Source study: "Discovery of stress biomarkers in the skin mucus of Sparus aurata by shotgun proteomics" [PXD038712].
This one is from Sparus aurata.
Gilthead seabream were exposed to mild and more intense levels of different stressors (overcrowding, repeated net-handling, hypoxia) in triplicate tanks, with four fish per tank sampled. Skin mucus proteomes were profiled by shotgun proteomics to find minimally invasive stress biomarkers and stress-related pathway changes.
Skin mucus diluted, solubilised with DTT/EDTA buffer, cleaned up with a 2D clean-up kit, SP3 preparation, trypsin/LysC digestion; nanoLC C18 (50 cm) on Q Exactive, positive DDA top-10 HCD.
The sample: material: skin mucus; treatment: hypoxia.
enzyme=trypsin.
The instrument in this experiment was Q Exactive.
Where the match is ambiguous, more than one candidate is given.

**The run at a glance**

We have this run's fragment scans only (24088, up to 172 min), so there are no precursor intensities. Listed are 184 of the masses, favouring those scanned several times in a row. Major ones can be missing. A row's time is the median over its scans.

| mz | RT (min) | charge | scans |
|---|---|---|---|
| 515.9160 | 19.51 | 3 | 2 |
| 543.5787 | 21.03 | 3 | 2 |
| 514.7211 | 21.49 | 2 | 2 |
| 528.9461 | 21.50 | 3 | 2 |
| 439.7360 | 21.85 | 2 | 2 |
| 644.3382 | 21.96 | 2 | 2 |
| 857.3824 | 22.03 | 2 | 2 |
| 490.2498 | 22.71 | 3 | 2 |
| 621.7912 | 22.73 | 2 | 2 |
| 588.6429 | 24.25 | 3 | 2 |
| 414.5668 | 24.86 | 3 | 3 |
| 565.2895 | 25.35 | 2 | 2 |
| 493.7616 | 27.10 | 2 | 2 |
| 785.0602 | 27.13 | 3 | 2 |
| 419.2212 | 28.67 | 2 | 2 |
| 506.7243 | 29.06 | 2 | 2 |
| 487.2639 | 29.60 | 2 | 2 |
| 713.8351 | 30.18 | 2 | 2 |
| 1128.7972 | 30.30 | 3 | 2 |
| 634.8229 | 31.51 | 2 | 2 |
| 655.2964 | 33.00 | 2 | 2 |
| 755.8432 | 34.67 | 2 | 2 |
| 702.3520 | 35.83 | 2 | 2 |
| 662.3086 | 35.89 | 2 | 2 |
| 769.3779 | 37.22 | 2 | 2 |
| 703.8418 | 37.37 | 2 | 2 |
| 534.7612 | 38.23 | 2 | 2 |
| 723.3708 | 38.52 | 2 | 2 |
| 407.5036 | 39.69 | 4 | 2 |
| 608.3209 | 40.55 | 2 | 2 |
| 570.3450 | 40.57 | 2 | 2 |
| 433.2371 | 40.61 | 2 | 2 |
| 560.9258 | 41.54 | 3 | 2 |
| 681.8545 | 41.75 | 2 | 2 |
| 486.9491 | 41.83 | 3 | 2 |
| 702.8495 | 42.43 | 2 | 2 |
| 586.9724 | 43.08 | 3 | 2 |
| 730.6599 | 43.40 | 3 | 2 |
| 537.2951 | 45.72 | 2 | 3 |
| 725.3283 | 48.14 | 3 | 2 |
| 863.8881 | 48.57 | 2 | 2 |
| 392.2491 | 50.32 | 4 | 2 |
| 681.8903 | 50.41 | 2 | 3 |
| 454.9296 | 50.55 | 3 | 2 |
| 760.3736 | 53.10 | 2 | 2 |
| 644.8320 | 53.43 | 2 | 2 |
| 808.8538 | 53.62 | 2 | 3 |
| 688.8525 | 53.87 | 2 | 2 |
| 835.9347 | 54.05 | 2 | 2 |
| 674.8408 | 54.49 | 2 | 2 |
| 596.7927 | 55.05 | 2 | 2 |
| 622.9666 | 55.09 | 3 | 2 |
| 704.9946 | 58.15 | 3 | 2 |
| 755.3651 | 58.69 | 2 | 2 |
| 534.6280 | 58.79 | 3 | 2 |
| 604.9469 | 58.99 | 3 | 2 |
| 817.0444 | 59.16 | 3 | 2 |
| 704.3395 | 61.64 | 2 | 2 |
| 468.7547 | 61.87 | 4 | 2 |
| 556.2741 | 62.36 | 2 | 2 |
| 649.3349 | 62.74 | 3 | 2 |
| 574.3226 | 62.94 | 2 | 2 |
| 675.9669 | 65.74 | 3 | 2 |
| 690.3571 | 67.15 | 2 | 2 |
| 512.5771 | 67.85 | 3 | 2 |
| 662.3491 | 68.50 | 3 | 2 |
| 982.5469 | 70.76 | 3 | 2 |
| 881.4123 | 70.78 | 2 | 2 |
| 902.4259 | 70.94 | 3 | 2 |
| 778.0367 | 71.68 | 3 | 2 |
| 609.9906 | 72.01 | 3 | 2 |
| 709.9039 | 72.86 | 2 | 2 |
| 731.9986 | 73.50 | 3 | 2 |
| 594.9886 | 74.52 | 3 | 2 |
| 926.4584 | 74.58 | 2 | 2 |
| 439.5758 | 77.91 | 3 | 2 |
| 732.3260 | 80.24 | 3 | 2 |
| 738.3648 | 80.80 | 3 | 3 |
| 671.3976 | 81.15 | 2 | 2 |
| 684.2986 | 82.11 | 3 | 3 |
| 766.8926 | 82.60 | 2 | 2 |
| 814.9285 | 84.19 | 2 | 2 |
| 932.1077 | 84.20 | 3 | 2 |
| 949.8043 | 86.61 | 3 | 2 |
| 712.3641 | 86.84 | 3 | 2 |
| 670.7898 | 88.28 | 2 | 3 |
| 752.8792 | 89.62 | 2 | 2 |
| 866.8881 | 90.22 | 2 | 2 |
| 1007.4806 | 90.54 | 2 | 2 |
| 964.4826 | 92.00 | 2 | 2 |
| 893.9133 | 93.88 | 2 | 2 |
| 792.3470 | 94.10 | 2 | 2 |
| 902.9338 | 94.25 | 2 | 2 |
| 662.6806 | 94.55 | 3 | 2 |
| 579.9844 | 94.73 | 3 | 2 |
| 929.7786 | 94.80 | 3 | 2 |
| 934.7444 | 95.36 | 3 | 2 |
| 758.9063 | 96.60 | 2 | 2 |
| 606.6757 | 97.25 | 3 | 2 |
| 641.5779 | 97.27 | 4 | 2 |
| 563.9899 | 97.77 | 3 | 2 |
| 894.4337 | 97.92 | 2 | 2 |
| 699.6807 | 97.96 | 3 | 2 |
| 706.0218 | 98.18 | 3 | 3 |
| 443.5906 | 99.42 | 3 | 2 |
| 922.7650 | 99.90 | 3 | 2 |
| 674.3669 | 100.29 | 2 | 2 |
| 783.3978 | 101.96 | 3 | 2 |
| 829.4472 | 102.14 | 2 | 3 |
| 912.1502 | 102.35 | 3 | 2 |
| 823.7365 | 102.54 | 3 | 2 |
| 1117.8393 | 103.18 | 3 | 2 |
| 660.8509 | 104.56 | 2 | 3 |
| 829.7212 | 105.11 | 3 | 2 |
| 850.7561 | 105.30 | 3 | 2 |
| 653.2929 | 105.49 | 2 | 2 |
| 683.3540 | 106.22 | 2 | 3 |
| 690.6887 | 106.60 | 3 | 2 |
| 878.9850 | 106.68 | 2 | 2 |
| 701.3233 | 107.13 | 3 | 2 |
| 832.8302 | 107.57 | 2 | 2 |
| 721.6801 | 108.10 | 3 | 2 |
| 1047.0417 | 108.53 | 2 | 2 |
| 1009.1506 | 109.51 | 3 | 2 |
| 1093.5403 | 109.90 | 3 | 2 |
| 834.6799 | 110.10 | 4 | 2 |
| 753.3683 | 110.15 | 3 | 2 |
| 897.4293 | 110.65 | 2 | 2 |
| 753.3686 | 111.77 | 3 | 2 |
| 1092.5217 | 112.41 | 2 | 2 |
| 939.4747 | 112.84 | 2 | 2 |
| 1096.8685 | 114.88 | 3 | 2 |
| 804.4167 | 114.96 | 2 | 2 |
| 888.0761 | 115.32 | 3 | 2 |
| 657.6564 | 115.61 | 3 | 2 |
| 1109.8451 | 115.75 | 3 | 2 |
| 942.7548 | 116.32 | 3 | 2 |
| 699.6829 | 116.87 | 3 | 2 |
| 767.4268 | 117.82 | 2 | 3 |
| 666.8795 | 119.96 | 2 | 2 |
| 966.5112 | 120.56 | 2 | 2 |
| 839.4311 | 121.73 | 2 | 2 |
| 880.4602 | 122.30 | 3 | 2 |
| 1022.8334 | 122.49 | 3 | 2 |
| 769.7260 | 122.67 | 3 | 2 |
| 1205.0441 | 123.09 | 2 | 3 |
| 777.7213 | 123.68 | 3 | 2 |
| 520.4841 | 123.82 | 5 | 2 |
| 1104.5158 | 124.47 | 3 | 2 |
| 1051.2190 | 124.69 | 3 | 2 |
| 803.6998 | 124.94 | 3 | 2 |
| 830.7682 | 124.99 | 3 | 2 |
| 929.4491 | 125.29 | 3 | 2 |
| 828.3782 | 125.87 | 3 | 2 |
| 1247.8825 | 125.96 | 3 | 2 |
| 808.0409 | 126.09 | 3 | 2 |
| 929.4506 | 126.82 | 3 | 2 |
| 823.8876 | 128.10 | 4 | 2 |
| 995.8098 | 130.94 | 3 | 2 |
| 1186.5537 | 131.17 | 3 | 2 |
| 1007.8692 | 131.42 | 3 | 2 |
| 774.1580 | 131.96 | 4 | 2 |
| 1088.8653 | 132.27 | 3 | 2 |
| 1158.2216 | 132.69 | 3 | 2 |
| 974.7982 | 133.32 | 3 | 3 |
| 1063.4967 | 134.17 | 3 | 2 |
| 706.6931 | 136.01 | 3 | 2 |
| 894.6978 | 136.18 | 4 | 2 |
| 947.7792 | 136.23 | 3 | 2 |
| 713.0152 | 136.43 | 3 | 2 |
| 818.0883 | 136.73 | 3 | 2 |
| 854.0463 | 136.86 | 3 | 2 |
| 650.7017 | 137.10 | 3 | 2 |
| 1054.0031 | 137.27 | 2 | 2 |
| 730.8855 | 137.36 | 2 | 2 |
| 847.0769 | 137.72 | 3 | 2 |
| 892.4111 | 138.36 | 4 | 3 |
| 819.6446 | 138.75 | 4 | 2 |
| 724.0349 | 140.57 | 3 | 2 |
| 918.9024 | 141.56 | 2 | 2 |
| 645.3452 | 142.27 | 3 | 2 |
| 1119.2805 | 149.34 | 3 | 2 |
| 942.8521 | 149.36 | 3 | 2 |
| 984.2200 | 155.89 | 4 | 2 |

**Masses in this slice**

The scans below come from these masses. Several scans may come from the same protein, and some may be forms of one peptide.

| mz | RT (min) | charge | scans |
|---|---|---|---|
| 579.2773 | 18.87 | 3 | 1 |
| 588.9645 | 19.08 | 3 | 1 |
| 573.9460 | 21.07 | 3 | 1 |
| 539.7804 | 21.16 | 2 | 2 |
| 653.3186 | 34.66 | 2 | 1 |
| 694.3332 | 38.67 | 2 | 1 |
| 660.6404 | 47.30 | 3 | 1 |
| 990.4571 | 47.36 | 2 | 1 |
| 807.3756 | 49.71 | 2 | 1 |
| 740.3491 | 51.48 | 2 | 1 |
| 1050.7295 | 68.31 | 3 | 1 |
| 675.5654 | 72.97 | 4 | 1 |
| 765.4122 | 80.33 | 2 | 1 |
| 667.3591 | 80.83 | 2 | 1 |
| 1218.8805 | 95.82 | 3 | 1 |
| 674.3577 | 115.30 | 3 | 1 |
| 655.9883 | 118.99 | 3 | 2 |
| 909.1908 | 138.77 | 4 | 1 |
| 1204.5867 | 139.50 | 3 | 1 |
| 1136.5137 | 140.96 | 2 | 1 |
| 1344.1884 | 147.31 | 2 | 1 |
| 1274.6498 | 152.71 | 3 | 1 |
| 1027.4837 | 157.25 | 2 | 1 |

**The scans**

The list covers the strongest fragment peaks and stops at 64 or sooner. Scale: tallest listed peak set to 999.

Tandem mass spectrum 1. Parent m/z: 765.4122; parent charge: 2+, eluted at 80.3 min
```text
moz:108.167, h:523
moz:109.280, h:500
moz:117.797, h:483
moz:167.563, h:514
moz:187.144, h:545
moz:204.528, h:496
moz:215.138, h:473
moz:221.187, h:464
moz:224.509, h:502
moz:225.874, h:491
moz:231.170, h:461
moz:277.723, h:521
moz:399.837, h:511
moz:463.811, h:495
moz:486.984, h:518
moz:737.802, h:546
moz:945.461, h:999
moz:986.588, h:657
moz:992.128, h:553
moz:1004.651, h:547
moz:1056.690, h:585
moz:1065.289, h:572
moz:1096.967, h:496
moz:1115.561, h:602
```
Fragment ions: [(945.461, "y9"), (1115.561, "y11"), (215.138, "b2"), (187.144, "a2")]
What it could be:
1. TLTVGLNDVGDQGLK (low, 60%)
2. none of these (low, 40%)

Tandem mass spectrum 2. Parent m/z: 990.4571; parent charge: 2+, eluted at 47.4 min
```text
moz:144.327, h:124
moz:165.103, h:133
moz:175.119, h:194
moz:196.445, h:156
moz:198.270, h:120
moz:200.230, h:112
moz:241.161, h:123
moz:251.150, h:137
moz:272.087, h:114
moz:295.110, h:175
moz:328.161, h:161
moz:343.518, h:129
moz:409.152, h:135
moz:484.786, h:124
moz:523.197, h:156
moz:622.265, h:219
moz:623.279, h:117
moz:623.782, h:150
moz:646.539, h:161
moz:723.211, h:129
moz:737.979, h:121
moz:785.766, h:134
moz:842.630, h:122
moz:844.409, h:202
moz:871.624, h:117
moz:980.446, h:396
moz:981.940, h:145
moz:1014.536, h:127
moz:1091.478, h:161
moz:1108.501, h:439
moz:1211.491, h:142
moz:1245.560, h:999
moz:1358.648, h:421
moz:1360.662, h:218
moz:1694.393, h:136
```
Fragment ions: [(175.119, "y1"), (980.446, "y8"), (1108.501, "y9"), (1245.560, "y10"), (623.279, "y10++"), (1358.648, "y11"), (295.110, "b2"), (409.152, "b3"), (523.197, "b4"), (622.265, "b5"), (1091.478, "y9-NH3"), (981.940, "p-NH3++"), (251.150, "internal LH"), (328.161, "internal NNV"), (623.782, "y10++ M+1")]
What it could be:
1. MYNNVLHQC(cam)EINSTTR (high, 99%)

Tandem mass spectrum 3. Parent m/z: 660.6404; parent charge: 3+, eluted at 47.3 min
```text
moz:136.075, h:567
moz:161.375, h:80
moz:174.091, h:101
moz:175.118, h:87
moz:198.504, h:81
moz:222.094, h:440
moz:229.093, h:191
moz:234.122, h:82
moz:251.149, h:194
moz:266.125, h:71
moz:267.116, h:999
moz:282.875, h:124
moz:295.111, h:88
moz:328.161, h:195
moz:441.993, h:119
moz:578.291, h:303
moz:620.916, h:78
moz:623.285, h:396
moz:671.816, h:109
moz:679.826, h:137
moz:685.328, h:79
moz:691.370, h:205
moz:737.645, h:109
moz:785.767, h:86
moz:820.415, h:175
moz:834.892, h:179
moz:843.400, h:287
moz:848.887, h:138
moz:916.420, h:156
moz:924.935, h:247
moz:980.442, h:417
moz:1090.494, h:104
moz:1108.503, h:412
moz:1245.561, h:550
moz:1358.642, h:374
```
Same neutral mass as scan 2, at another charge and at about the same time. Shared peaks include scan 2's b2, y1, y8, y9, y10, y10++ and y11.
Fragment ions: [(175.118, "y1"), (578.291, "y5"), (691.370, "y6"), (820.415, "y7"), (980.442, "y8"), (1108.503, "y9"), (1245.561, "y10"), (623.285, "y10++"), (1358.642, "y11"), (679.826, "y11++"), (843.400, "y14++"), (924.935, "y15++"), (295.111, "b2"), (1090.494, "y9-H2O"), (834.892, "y14-NH3++"), (916.420, "y15-NH3++"), (267.116, "a2"), (229.093, "internal NN"), (251.149, "internal LH"), (266.125, "internal HQ"), (328.161, "internal NNV"), (136.075, "imm Y")]
What it could be:
1. MYNNVLHQC(cam)EINSTTR (high, 99%)

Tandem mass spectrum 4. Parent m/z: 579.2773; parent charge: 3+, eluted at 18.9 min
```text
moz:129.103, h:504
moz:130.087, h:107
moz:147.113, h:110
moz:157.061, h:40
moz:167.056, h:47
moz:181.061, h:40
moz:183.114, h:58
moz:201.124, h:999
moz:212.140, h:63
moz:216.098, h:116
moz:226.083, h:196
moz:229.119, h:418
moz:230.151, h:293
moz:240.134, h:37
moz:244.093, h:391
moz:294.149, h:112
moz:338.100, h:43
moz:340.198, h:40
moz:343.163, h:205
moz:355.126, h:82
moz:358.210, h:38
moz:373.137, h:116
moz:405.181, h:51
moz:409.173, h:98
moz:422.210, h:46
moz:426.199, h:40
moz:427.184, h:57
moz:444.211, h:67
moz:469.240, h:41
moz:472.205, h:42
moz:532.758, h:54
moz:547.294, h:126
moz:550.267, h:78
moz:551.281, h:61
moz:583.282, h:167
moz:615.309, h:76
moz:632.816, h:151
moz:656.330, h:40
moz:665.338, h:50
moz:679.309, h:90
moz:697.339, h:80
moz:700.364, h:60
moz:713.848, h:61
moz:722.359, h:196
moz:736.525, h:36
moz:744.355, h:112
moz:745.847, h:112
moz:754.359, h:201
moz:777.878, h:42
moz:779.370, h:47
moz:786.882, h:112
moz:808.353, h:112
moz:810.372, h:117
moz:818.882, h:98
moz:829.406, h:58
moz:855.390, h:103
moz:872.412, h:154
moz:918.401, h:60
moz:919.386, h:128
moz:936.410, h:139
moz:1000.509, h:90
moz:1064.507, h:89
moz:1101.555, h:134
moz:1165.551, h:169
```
Fragment ions: [(147.113, "y1"), (294.149, "y2"), (422.210, "y3"), (550.267, "y4"), (679.309, "y5"), (808.353, "y6"), (936.410, "y7"), (1064.507, "y8"), (532.758, "y8++"), (1165.551, "y9"), (583.282, "y9++"), (632.816, "y10++"), (697.339, "y11++"), (754.359, "y12++"), (818.882, "y13++"), (229.119, "b2"), (343.163, "b3"), (472.205, "b4"), (129.103, "y1-H2O"), (130.087, "y1-NH3"), (230.151, "y2-CH4SO"), (358.210, "y3-CH4SO"), (405.181, "y3-NH3"), (615.309, "y5-CH4SO"), (744.355, "y6-CH4SO"), (872.412, "y7-CH4SO"), (918.401, "y7-H2O"), (919.386, "y7-NH3"), (1000.509, "y8-CH4SO"), (1101.555, "y9-CH4SO"), (551.281, "y9-CH4SO++"), (665.338, "y11-CH4SO++"), (722.359, "y12-CH4SO++"), (745.847, "y12-NH3++"), (786.882, "y13-CH4SO++"), (810.372, "y13-NH3++"), (201.124, "a2"), (444.211, "a4"), (216.098, "internal EN-CO"), (226.083, "internal EN-H2O"), (244.093, "internal EN"), (355.126, "internal ENE-H2O"), (373.137, "internal ENE")]
What it could be:
1. VENEVTKQEEQQM(ox)K (high, 99%)

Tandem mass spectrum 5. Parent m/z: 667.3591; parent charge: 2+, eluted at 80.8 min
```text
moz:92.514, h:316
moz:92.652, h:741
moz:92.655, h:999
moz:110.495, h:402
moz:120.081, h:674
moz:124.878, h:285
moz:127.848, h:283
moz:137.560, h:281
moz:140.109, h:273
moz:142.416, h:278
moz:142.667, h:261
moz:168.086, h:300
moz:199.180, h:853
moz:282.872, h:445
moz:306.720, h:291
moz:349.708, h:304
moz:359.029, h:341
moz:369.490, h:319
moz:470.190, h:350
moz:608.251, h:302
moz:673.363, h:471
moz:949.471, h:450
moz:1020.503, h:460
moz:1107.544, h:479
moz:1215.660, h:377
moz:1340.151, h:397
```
Fragment ions: [(673.363, "y6"), (949.471, "y8"), (1020.503, "y9"), (1107.544, "y10"), (199.180, "a2"), (120.081, "imm F")]
What it could be:
1. LISAFENGDIVR (fairly high, 90%)

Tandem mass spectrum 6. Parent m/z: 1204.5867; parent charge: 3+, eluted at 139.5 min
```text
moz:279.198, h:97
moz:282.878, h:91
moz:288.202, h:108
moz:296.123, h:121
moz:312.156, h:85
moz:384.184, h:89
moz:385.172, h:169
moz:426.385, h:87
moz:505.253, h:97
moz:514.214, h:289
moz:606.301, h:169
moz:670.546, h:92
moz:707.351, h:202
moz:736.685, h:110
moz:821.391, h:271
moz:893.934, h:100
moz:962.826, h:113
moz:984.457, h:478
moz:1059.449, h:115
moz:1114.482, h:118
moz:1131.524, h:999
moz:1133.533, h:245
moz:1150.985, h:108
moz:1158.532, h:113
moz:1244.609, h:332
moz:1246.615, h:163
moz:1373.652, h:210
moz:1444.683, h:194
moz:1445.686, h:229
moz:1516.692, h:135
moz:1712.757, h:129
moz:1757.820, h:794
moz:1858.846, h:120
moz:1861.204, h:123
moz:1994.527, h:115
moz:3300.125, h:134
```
Fragment ions: [(288.202, "y2"), (505.253, "y4"), (606.301, "y5"), (707.351, "y6"), (821.391, "y7"), (984.457, "y8"), (1131.524, "y9"), (1244.609, "y10"), (1373.652, "y11"), (1444.683, "y12"), (1757.820, "y15"), (1858.846, "y16"), (385.172, "internal PSEA"), (514.214, "internal PSEAE"), (1445.686, "y12 M+1")]
What it could be:
1. ILIPLSGSSGETNEVQQTPSEAEIFYNTTGC(cam)LR (fairly high, 90%)

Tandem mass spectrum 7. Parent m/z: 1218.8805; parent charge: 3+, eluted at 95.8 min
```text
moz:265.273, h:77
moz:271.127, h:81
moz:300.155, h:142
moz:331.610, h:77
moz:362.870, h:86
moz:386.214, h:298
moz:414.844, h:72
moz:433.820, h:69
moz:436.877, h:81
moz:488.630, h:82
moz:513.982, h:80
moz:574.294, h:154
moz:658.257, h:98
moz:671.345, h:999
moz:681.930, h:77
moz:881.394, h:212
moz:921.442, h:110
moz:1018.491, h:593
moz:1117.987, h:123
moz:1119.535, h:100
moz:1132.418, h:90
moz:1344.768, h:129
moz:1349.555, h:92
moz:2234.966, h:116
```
Fragment ions: [(386.214, "y3"), (574.294, "y5"), (671.345, "y6"), (921.442, "y8"), (1018.491, "y9"), (1119.535, "y10"), (881.394, "y16++"), (300.155, "b3")]
What it could be:
1. DALFSSLSNNSSPTPSSGSGPPSNC(cam)STPSYPSTPNR (low, 60%)
2. none of these (low, 40%)

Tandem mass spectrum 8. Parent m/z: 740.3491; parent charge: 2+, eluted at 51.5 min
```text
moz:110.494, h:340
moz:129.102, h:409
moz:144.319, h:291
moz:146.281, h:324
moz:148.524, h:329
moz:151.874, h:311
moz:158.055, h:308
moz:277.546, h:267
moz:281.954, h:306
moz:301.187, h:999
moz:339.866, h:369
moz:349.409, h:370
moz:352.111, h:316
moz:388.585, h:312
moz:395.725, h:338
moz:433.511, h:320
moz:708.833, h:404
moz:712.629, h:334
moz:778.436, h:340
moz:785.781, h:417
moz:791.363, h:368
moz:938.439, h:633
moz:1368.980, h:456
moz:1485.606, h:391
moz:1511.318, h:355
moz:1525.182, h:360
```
Fragment ions: [(301.187, "y3"), (791.363, "y8"), (938.439, "y9"), (129.102, "y1-H2O")]
What it could be:
1. ANENLFATTGC(cam)PGK (low, 60%)
2. none of these (low, 40%)

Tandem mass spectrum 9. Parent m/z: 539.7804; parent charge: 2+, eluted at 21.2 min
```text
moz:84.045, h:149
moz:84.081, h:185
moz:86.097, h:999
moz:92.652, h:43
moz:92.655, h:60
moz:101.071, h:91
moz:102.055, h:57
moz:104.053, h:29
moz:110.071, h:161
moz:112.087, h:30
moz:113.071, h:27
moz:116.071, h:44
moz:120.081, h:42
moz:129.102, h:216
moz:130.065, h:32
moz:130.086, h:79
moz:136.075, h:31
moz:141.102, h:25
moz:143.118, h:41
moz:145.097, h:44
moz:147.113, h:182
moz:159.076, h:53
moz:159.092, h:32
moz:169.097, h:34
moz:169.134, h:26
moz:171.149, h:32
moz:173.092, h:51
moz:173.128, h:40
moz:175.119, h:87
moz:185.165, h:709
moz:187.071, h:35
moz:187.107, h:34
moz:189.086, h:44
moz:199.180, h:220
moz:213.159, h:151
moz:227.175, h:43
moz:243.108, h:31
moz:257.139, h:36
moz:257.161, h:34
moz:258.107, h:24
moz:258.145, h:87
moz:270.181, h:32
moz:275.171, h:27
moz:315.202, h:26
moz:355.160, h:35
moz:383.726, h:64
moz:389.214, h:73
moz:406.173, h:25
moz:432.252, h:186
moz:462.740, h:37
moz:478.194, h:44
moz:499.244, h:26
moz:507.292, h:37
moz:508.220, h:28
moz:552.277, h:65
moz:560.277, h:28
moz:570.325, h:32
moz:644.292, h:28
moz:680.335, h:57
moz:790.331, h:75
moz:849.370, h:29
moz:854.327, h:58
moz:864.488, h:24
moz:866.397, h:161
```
Fragment ions: [(147.113, "y1"), (275.171, "y2"), (389.214, "y3"), (552.277, "y4"), (680.335, "y5"), (866.397, "y7"), (213.159, "b2"), (270.181, "b3"), (129.102, "y1-H2O"), (130.086, "y1-NH3"), (257.161, "y2-H2O"), (258.145, "y2-NH3"), (849.370, "y7-NH3"), (185.165, "a2"), (159.076, "internal GE-CO"), (187.071, "internal GE"), (243.108, "internal NQ"), (258.107, "internal EQ"), (406.173, "internal QYN"), (478.194, "internal GEQY"), (84.045, "imm E-H2O"), (84.081, "imm K-NH3"), (86.097, "imm L/I"), (101.071, "imm Q"), (102.055, "imm E"), (136.075, "imm Y")]
What it could be:
1. LVGEQYNQK (high, 99%)

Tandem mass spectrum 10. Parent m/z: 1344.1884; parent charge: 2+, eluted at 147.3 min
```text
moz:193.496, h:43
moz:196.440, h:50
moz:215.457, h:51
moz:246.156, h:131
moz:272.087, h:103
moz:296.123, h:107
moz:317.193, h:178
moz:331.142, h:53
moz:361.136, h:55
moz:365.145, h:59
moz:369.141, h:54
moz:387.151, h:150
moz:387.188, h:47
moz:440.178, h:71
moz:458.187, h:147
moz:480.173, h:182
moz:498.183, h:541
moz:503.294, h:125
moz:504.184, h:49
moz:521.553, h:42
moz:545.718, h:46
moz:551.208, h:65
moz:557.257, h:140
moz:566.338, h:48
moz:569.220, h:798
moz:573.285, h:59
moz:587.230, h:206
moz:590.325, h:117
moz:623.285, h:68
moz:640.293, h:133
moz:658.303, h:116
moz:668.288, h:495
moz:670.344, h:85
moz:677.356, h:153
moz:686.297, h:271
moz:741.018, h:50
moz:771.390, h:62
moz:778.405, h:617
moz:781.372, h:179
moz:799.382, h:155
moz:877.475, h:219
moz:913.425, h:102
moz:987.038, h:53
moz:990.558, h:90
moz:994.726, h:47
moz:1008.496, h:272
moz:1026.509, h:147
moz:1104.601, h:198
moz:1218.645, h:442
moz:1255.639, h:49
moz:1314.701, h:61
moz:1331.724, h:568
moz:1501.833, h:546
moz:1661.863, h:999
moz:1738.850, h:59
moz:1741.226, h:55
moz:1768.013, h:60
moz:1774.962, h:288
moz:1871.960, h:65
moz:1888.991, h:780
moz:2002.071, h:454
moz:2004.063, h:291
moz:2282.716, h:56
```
Fragment ions: [(246.156, "y2"), (317.193, "y3"), (503.294, "y5"), (590.325, "y6"), (677.356, "y7"), (778.405, "y8"), (877.475, "y9"), (990.558, "y10"), (1104.601, "y11"), (1218.645, "y12"), (1331.724, "y13"), (1501.833, "y15"), (1661.863, "y16"), (1774.962, "y17"), (1888.991, "y18"), (2002.071, "y19"), (587.230, "b6"), (686.297, "b7"), (799.382, "b8"), (913.425, "b9"), (1026.509, "b10"), (1314.701, "y13-NH3"), (1871.960, "y18-NH3"), (296.123, "b3-H2O"), (498.183, "b5-H2O"), (569.220, "b6-H2O"), (668.288, "b7-H2O"), (781.372, "b8-H2O"), (1008.496, "b10-H2O"), (658.303, "a7"), (771.390, "a8"), (331.142, "internal IC(cam)G"), (361.136, "internal SSDA"), (387.151, "internal PSSD"), (458.187, "internal PSSDA"), (557.257, "internal PSSDAV")]
What it could be:
1. EPSSDAVINIC(cam)GILNNLVTSSSVAAR (high, 99%)

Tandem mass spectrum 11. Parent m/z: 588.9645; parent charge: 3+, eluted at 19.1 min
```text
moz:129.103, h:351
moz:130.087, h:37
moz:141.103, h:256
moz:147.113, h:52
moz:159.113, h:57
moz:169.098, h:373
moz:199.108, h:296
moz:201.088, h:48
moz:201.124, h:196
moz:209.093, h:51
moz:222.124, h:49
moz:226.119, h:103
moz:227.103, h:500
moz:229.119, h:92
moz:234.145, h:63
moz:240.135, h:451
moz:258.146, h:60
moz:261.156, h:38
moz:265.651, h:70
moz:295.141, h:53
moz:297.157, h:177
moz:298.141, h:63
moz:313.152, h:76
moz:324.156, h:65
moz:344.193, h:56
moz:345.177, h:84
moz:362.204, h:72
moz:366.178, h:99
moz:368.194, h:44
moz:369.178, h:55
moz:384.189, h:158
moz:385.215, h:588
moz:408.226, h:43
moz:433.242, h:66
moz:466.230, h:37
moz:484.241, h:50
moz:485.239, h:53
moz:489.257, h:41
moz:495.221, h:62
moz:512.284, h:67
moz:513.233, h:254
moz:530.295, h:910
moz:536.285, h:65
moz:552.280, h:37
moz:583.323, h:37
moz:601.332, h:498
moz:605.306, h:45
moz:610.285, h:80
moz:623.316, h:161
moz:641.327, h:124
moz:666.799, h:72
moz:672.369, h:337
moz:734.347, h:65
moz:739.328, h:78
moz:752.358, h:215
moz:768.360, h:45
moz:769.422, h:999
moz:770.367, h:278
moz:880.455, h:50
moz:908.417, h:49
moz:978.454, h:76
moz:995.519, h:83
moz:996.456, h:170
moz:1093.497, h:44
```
Fragment ions: [(147.113, "y1"), (234.145, "y2"), (362.204, "y3"), (433.242, "y4"), (530.295, "y5"), (265.651, "y5++"), (601.332, "y6"), (672.369, "y7"), (769.422, "y8"), (385.215, "y8++"), (995.519, "y10"), (258.146, "b2"), (641.327, "b7"), (770.367, "b8"), (996.456, "b10"), (129.103, "y1-H2O"), (130.087, "y1-NH3"), (344.193, "y3-H2O"), (345.177, "y3-NH3"), (512.284, "y5-H2O"), (583.323, "y6-H2O"), (880.455, "y9-H2O"), (489.257, "y10-H2O++"), (240.135, "b2-H2O"), (169.098, "b3-H2O++"), (408.226, "b4-H2O"), (466.230, "b5-NH3"), (552.280, "b6-H2O"), (623.316, "b7-H2O"), (752.358, "b8-H2O"), (978.454, "b10-H2O"), (199.108, "internal EP-CO"), (201.088, "internal AE"), (209.093, "internal EP-H2O"), (226.119, "internal PAG"), (227.103, "internal EP"), (297.157, "internal PAQ"), (298.141, "internal AEP"), (313.152, "internal PAGS"), (324.156, "internal PEP"), (368.194, "internal APAQ"), (369.178, "internal EPAA"), (384.189, "internal PAQS"), (513.233, "internal PAGSAE"), (536.285, "internal PAAPAQ")]
What it could be:
1. EKPAGSAEPEPAAPAQSK (high, 99%)

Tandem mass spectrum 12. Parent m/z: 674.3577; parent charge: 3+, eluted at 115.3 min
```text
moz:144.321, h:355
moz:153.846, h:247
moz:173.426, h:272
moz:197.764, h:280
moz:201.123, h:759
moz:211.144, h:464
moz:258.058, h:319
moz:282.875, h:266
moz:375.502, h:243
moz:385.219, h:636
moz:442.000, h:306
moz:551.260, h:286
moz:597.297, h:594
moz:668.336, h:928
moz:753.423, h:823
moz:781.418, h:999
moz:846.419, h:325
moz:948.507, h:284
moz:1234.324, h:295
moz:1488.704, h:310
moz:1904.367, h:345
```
Fragment ions: [(846.419, "y7"), (385.219, "b3"), (597.297, "b5"), (668.336, "b6"), (781.418, "b7"), (753.423, "a7")]
What it could be:
1. RLDPDAIPSPIQVIEDDK (low, 45%)
2. RIDPDAIPSPIQVIEDDK (low, 45%)
The sequence fits with Ile and with Leu.

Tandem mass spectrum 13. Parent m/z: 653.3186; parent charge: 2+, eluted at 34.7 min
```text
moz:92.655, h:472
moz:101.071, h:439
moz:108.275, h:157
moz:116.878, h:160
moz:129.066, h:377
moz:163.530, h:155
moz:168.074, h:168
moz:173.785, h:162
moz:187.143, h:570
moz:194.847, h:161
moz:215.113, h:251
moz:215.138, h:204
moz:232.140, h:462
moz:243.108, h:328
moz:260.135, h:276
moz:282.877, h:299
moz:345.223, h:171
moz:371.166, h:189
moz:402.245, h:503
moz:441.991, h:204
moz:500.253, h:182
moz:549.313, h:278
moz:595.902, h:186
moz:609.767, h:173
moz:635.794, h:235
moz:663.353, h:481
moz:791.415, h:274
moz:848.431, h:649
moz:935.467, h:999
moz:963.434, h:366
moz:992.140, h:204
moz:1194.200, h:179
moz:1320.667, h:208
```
Fragment ions: [(232.140, "y2"), (345.223, "y3"), (402.245, "y4"), (549.313, "y5"), (663.353, "y6"), (791.415, "y7"), (848.431, "y8"), (935.467, "y9"), (129.066, "b2"), (243.108, "b3"), (371.166, "b4"), (101.071, "a2"), (215.113, "a3")]
What it could be:
1. GANQSGQNFGLGR (high, 99%)

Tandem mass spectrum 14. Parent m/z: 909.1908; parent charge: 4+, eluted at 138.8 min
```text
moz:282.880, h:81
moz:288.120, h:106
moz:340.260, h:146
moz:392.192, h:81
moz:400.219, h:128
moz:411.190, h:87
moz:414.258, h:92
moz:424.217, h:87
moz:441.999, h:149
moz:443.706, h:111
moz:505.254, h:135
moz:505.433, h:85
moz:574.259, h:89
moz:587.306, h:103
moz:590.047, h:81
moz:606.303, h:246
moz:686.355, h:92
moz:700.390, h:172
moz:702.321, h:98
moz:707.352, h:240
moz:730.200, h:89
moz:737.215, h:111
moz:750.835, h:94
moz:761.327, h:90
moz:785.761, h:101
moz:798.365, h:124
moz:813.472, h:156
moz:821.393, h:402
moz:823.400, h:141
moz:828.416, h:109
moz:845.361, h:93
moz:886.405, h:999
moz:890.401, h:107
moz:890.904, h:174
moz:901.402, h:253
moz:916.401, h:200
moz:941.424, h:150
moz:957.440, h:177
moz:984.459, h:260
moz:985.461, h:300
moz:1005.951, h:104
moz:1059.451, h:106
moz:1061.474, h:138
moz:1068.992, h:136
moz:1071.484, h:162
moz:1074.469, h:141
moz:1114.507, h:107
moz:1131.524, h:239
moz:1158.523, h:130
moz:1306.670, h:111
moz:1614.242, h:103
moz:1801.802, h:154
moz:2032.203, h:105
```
Fragment ions: [(505.254, "y4"), (606.303, "y5"), (707.352, "y6"), (821.393, "y7"), (984.459, "y8"), (1131.524, "y9"), (798.365, "y13++"), (890.401, "y15++"), (1068.992, "y18++"), (340.260, "b3"), (1114.507, "y9-NH3"), (288.120, "internal GET"), (890.904, "y15++ M+1"), (985.461, "y8 M+1")]
What it could be:
1. ILIPLSGSSGETNEVQQTPSEAEIFYNTTGC(cam)LR with a sodium ion in place of a proton (+21.982 Da) (unlocalised) (low, 40%)
2. none of these (low, 60%)

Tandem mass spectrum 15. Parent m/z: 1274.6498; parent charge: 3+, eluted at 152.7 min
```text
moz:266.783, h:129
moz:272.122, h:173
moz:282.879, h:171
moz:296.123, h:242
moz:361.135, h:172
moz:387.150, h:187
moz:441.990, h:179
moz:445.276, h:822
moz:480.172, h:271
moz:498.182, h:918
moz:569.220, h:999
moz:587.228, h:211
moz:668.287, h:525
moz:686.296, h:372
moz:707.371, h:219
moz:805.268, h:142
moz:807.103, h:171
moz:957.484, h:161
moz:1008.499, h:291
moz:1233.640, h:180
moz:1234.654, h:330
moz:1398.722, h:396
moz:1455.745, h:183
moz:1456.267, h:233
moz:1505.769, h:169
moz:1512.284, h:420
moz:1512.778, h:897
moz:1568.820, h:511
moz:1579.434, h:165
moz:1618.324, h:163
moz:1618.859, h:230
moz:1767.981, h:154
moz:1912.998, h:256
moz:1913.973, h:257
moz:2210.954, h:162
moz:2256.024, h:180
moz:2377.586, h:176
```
Compared with scan 10, this peptide measures about 1134.57 Da heavier. The peaks in common include that scan's b6 and b7. Moved by the same mass: that scan's y8 to 1912.998 (y18 here).
Fragment ions: [(445.276, "y4"), (707.371, "y6"), (1912.998, "y18"), (1233.640, "y23++"), (1398.722, "y26++"), (1512.284, "y28++"), (1568.820, "y29++"), (587.228, "b6"), (686.296, "b7"), (296.123, "b3-H2O"), (498.182, "b5-H2O"), (569.220, "b6-H2O"), (668.287, "b7-H2O"), (1008.499, "b10-H2O"), (272.122, "internal PSS"), (361.135, "internal SSDA"), (387.150, "internal PSSD"), (1512.778, "y28++ M+1")]
What it could be:
1. EPSSDAVINIC(cam)GILNNLVTSSSVAARDIAFFDGLQK (low, 60%)
2. none of these (low, 40%)

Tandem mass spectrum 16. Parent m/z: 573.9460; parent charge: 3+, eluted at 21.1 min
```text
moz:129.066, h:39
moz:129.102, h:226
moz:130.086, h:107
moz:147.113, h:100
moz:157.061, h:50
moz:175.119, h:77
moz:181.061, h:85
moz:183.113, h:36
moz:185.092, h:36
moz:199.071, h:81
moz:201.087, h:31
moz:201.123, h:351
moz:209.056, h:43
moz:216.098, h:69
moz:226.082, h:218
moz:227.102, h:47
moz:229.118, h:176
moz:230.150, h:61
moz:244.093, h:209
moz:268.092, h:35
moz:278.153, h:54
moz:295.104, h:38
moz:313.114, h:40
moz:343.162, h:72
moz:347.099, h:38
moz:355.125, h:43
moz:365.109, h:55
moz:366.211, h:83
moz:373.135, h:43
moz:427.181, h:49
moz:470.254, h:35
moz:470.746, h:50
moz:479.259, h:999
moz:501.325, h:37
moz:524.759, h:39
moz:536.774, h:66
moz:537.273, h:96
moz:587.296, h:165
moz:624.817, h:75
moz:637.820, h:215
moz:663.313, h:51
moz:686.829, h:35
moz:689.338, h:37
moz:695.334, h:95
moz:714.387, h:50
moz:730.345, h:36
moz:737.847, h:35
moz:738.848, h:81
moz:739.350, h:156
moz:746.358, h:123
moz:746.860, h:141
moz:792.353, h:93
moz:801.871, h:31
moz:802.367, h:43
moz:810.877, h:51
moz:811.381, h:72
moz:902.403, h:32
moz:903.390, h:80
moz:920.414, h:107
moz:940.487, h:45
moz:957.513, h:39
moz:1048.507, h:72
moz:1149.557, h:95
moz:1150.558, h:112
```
Against scan 4, the neutral mass is about 15.99 Da lighter. Shared peaks include that scan's b2, b3 and y1. Moved by the same mass: that scan's y2 to 278.153, y5 to 663.313, y6 to 792.353, y7 to 920.414, y8 to 1048.507.
Fragment ions: [(147.113, "y1"), (278.153, "y2"), (663.313, "y5"), (792.353, "y6"), (920.414, "y7"), (1048.507, "y8"), (524.759, "y8++"), (1149.557, "y9"), (624.817, "y10++"), (689.338, "y11++"), (746.358, "y12++"), (810.877, "y13++"), (229.118, "b2"), (343.162, "b3"), (129.102, "y1-H2O"), (130.086, "y1-NH3"), (902.403, "y7-H2O"), (903.390, "y7-NH3"), (737.847, "y12-NH3++"), (801.871, "y13-H2O++"), (802.367, "y13-NH3++"), (201.123, "a2"), (355.125, "internal ENE-H2O"), (373.135, "internal ENE"), (746.860, "y12++ M+1"), (811.381, "y13++ M+1"), (1150.558, "y9 M+1")]
What it could be:
1. VENEVTKQEEQQMK (high, 99%)

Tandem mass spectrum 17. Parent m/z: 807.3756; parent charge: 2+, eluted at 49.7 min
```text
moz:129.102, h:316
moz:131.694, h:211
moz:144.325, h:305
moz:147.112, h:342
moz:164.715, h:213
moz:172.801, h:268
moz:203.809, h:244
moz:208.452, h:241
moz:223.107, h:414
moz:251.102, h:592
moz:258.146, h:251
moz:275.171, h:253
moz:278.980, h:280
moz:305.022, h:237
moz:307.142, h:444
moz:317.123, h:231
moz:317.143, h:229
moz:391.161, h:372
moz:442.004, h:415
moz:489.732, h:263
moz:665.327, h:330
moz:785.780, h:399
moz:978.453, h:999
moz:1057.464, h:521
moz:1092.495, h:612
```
Fragment ions: [(147.112, "y1"), (307.142, "y2"), (665.327, "y6"), (978.453, "y9"), (489.732, "y9++"), (1092.495, "y10"), (251.102, "b2"), (129.102, "y1-H2O"), (391.161, "b4-H2O"), (223.107, "a2")]
What it could be:
1. SYGTINPTDGSTIC(cam)K (fairly high, 90%)

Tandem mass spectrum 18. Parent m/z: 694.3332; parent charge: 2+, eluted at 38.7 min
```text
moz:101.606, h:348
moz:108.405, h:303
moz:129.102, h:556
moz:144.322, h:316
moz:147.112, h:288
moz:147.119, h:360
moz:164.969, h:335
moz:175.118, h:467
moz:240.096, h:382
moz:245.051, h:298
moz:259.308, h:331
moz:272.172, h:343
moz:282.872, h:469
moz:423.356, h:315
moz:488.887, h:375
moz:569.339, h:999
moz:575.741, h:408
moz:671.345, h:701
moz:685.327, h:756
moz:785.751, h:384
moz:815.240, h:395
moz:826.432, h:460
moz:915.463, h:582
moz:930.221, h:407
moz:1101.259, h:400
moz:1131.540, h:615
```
Fragment ions: [(175.118, "y1"), (272.172, "y2"), (569.339, "y5"), (826.432, "y7"), (1131.540, "y10"), (240.096, "b2-NH3"), (685.327, "p-H2O++")]
What it could be:
1. QQSSMEQPSLPR (fairly high, 90%)

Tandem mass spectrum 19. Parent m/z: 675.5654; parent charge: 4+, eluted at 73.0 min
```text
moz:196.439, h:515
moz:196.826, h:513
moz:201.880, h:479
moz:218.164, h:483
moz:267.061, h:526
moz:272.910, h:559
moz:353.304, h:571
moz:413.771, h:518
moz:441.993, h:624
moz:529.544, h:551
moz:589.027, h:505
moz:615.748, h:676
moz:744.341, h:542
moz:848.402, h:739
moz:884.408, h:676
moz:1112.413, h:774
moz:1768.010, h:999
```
Fragment ions: [(848.402, "y7"), (884.408, "b8"), (744.341, "y6-NH3")]
What it could be:
1. ELREGSPDSPATDVFSYSEEAEKR (low, 60%)
2. none of these (low, 40%)

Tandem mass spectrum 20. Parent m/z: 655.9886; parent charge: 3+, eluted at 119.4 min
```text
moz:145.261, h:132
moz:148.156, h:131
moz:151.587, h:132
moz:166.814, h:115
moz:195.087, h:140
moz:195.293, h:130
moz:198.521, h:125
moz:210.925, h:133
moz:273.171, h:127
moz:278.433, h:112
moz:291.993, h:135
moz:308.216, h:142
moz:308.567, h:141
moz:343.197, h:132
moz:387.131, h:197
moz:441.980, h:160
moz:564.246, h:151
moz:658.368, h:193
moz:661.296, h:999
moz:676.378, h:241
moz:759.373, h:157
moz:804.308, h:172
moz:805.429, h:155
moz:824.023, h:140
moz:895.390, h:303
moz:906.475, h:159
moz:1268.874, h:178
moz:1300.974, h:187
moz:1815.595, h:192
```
Fragment ions: [(564.246, "y4"), (661.296, "y5"), (895.390, "y7"), (195.087, "b2"), (676.378, "b7"), (658.368, "b7-H2O"), (805.429, "b8-H2O"), (906.475, "b9-H2O"), (387.131, "internal PC(cam)E")]
What it could be:
1. GHTLPLGFTFSFPC(cam)EQK (fairly high, 90%)

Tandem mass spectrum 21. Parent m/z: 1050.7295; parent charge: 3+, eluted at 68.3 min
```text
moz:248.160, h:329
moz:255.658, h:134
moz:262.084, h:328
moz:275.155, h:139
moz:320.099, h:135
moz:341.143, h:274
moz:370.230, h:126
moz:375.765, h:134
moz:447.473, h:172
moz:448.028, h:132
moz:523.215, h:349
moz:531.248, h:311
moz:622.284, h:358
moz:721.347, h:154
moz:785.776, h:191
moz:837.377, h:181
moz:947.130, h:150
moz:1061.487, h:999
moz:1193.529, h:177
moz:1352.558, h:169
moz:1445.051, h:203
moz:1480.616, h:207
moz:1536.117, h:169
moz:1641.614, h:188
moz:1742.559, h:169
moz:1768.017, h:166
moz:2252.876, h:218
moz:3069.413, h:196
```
Fragment ions: [(248.160, "y2"), (523.215, "y4"), (622.284, "y5"), (721.347, "y6"), (1061.487, "y9"), (531.248, "y9++"), (1352.558, "y11"), (1480.616, "y13"), (1445.051, "y24++"), (262.084, "b2"), (341.143, "internal PQD")]
What it could be:
1. TC(cam)SC(cam)DENEWRC(cam)GDGAC(cam)MPQDVVC(cam)DTK (fairly high, 90%)

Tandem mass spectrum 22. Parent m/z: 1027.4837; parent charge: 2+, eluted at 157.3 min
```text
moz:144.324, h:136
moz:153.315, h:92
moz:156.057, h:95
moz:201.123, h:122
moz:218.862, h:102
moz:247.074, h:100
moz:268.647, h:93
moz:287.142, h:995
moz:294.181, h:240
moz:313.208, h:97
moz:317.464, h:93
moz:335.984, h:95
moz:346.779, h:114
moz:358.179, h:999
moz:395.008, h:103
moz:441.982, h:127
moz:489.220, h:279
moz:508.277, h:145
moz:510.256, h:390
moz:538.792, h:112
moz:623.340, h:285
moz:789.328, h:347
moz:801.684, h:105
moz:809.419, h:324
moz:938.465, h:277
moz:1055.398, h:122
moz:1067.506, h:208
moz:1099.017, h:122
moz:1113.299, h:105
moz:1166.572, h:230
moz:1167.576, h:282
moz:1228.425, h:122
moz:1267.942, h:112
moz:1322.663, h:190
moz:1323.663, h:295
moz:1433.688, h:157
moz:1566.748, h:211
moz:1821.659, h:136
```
Fragment ions: [(294.181, "y2"), (510.256, "y4"), (623.340, "y5"), (809.419, "y6"), (938.465, "y7"), (1067.506, "y8"), (1166.572, "y9"), (1322.663, "y11"), (287.142, "b2"), (358.179, "b3"), (489.220, "b4"), (789.328, "b7"), (1433.688, "y12-NH3"), (201.123, "internal LS"), (247.074, "internal MD"), (1167.576, "y9 M+1"), (1323.663, "y11 M+1")]
What it could be:
1. (ac)-MLAMDQGVVEEWLSEFK (high, 99%)

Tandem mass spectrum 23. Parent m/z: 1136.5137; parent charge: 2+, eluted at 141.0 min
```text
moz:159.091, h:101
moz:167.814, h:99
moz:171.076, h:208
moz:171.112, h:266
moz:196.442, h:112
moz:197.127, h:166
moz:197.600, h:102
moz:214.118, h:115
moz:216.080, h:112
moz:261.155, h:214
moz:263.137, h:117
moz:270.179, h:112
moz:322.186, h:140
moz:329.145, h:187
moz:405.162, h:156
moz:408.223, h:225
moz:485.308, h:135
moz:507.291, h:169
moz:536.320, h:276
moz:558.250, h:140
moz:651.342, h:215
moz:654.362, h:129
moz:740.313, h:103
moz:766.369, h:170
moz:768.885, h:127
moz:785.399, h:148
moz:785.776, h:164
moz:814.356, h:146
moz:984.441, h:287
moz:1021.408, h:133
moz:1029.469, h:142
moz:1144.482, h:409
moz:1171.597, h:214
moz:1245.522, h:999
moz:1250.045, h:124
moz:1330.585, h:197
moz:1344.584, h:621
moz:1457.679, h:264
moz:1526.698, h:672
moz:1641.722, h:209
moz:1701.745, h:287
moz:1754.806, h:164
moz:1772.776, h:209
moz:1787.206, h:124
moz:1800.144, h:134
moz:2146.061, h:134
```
Fragment ions: [(261.155, "y2"), (408.223, "y3"), (507.291, "y4"), (654.362, "y5"), (785.399, "y6"), (1029.469, "y8"), (1330.585, "y10"), (1526.698, "y12"), (1641.722, "y13"), (1754.806, "y14"), (171.076, "b2-H2O"), (159.091, "imm W")]
What it could be:
1. TSAGNSLDPVWDDEMFVFNK (high, 99%)

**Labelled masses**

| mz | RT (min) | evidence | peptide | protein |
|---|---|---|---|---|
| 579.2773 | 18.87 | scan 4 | VENEVTKQEEQQM(ox)K | crybg1a |
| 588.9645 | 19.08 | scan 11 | EKPAGSAEPEPAAPAQSK | EIF3G |
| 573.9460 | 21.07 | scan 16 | VENEVTKQEEQQMK | crybg1a |
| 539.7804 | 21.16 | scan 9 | LVGEQYNQK | st14 |
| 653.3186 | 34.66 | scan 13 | GANQSGQNFGLGR | cnn2 |
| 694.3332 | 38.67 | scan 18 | QQSSMEQPSLPR | myo1eb |
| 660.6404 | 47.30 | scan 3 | MYNNVLHQC(cam)EINSTTR | PKP3 |
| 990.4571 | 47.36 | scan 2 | MYNNVLHQC(cam)EINSTTR | PKP3 |
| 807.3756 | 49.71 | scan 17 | SYGTINPTDGSTIC(cam)K | ALDH1L2 |
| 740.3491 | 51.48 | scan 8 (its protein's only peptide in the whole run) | ANENLFATTGC(cam)PGK (uncertain) | NUP37, if the peptide is right (rests on one peptide) |
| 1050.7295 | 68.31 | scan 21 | TC(cam)SC(cam)DENEWRC(cam)GDGAC(cam)MPQDVVC(cam)DTK | st14 |
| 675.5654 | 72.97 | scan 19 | ELREGSPDSPATDVFSYSEEAEKR (uncertain) | PSMD12, if the peptide is right |
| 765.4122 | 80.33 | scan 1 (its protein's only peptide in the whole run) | TLTVGLNDVGDQGLK (uncertain) | si:ch73-233m11.2, if the peptide is right (rests on one peptide) |
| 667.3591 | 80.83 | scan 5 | LISAFENGDIVR | npl |
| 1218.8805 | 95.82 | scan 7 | DALFSSLSNNSSPTPSSGSGPPSNC(cam)STPSYPSTPNR (uncertain) | PLCB3, if the peptide is right |
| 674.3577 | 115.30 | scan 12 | RLDPDAIPSPIQVIEDDK (I or L uncertain) | sec24c |
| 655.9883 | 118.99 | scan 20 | GHTLPLGFTFSFPC(cam)EQK | Phosphotransferase (A0A671VCB1) |
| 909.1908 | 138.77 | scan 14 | ILIPLSGSSGETNEVQQTPSEAEIFYNTTGC(cam)LR with a sodium ion in place of a proton (+21.982 Da) (unlocalised) (only a guess) | PKP3, if the peptide is right |
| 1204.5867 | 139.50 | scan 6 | ILIPLSGSSGETNEVQQTPSEAEIFYNTTGC(cam)LR | PKP3 |
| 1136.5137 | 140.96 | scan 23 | TSAGNSLDPVWDDEMFVFNK | PLCB3 |
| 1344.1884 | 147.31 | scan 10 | EPSSDAVINIC(cam)GILNNLVTSSSVAAR | PKP3 |
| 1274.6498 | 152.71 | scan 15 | EPSSDAVINIC(cam)GILNNLVTSSSVAARDIAFFDGLQK (uncertain) | PKP3, if the peptide is right |
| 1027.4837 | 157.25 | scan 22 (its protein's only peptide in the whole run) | (ac)-MLAMDQGVVEEWLSEFK | HYCC1 (rests on one peptide) |

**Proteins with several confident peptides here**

- Scans 2, 3, 6 and 10: 3 peptides of Plakophilin 3a (PKP3, A0A671U4I6). These scans cover residues 501-533, 657-672 and 759-784 of its 847 residues. Scans 14 and 15 may belong here too.
- Scans 9 and 21: 2 peptides of ST14 transmembrane serine protease matriptase (st14, A0A671TUD1). These scans cover residues 85-93 and 513-538 of its 841 residues.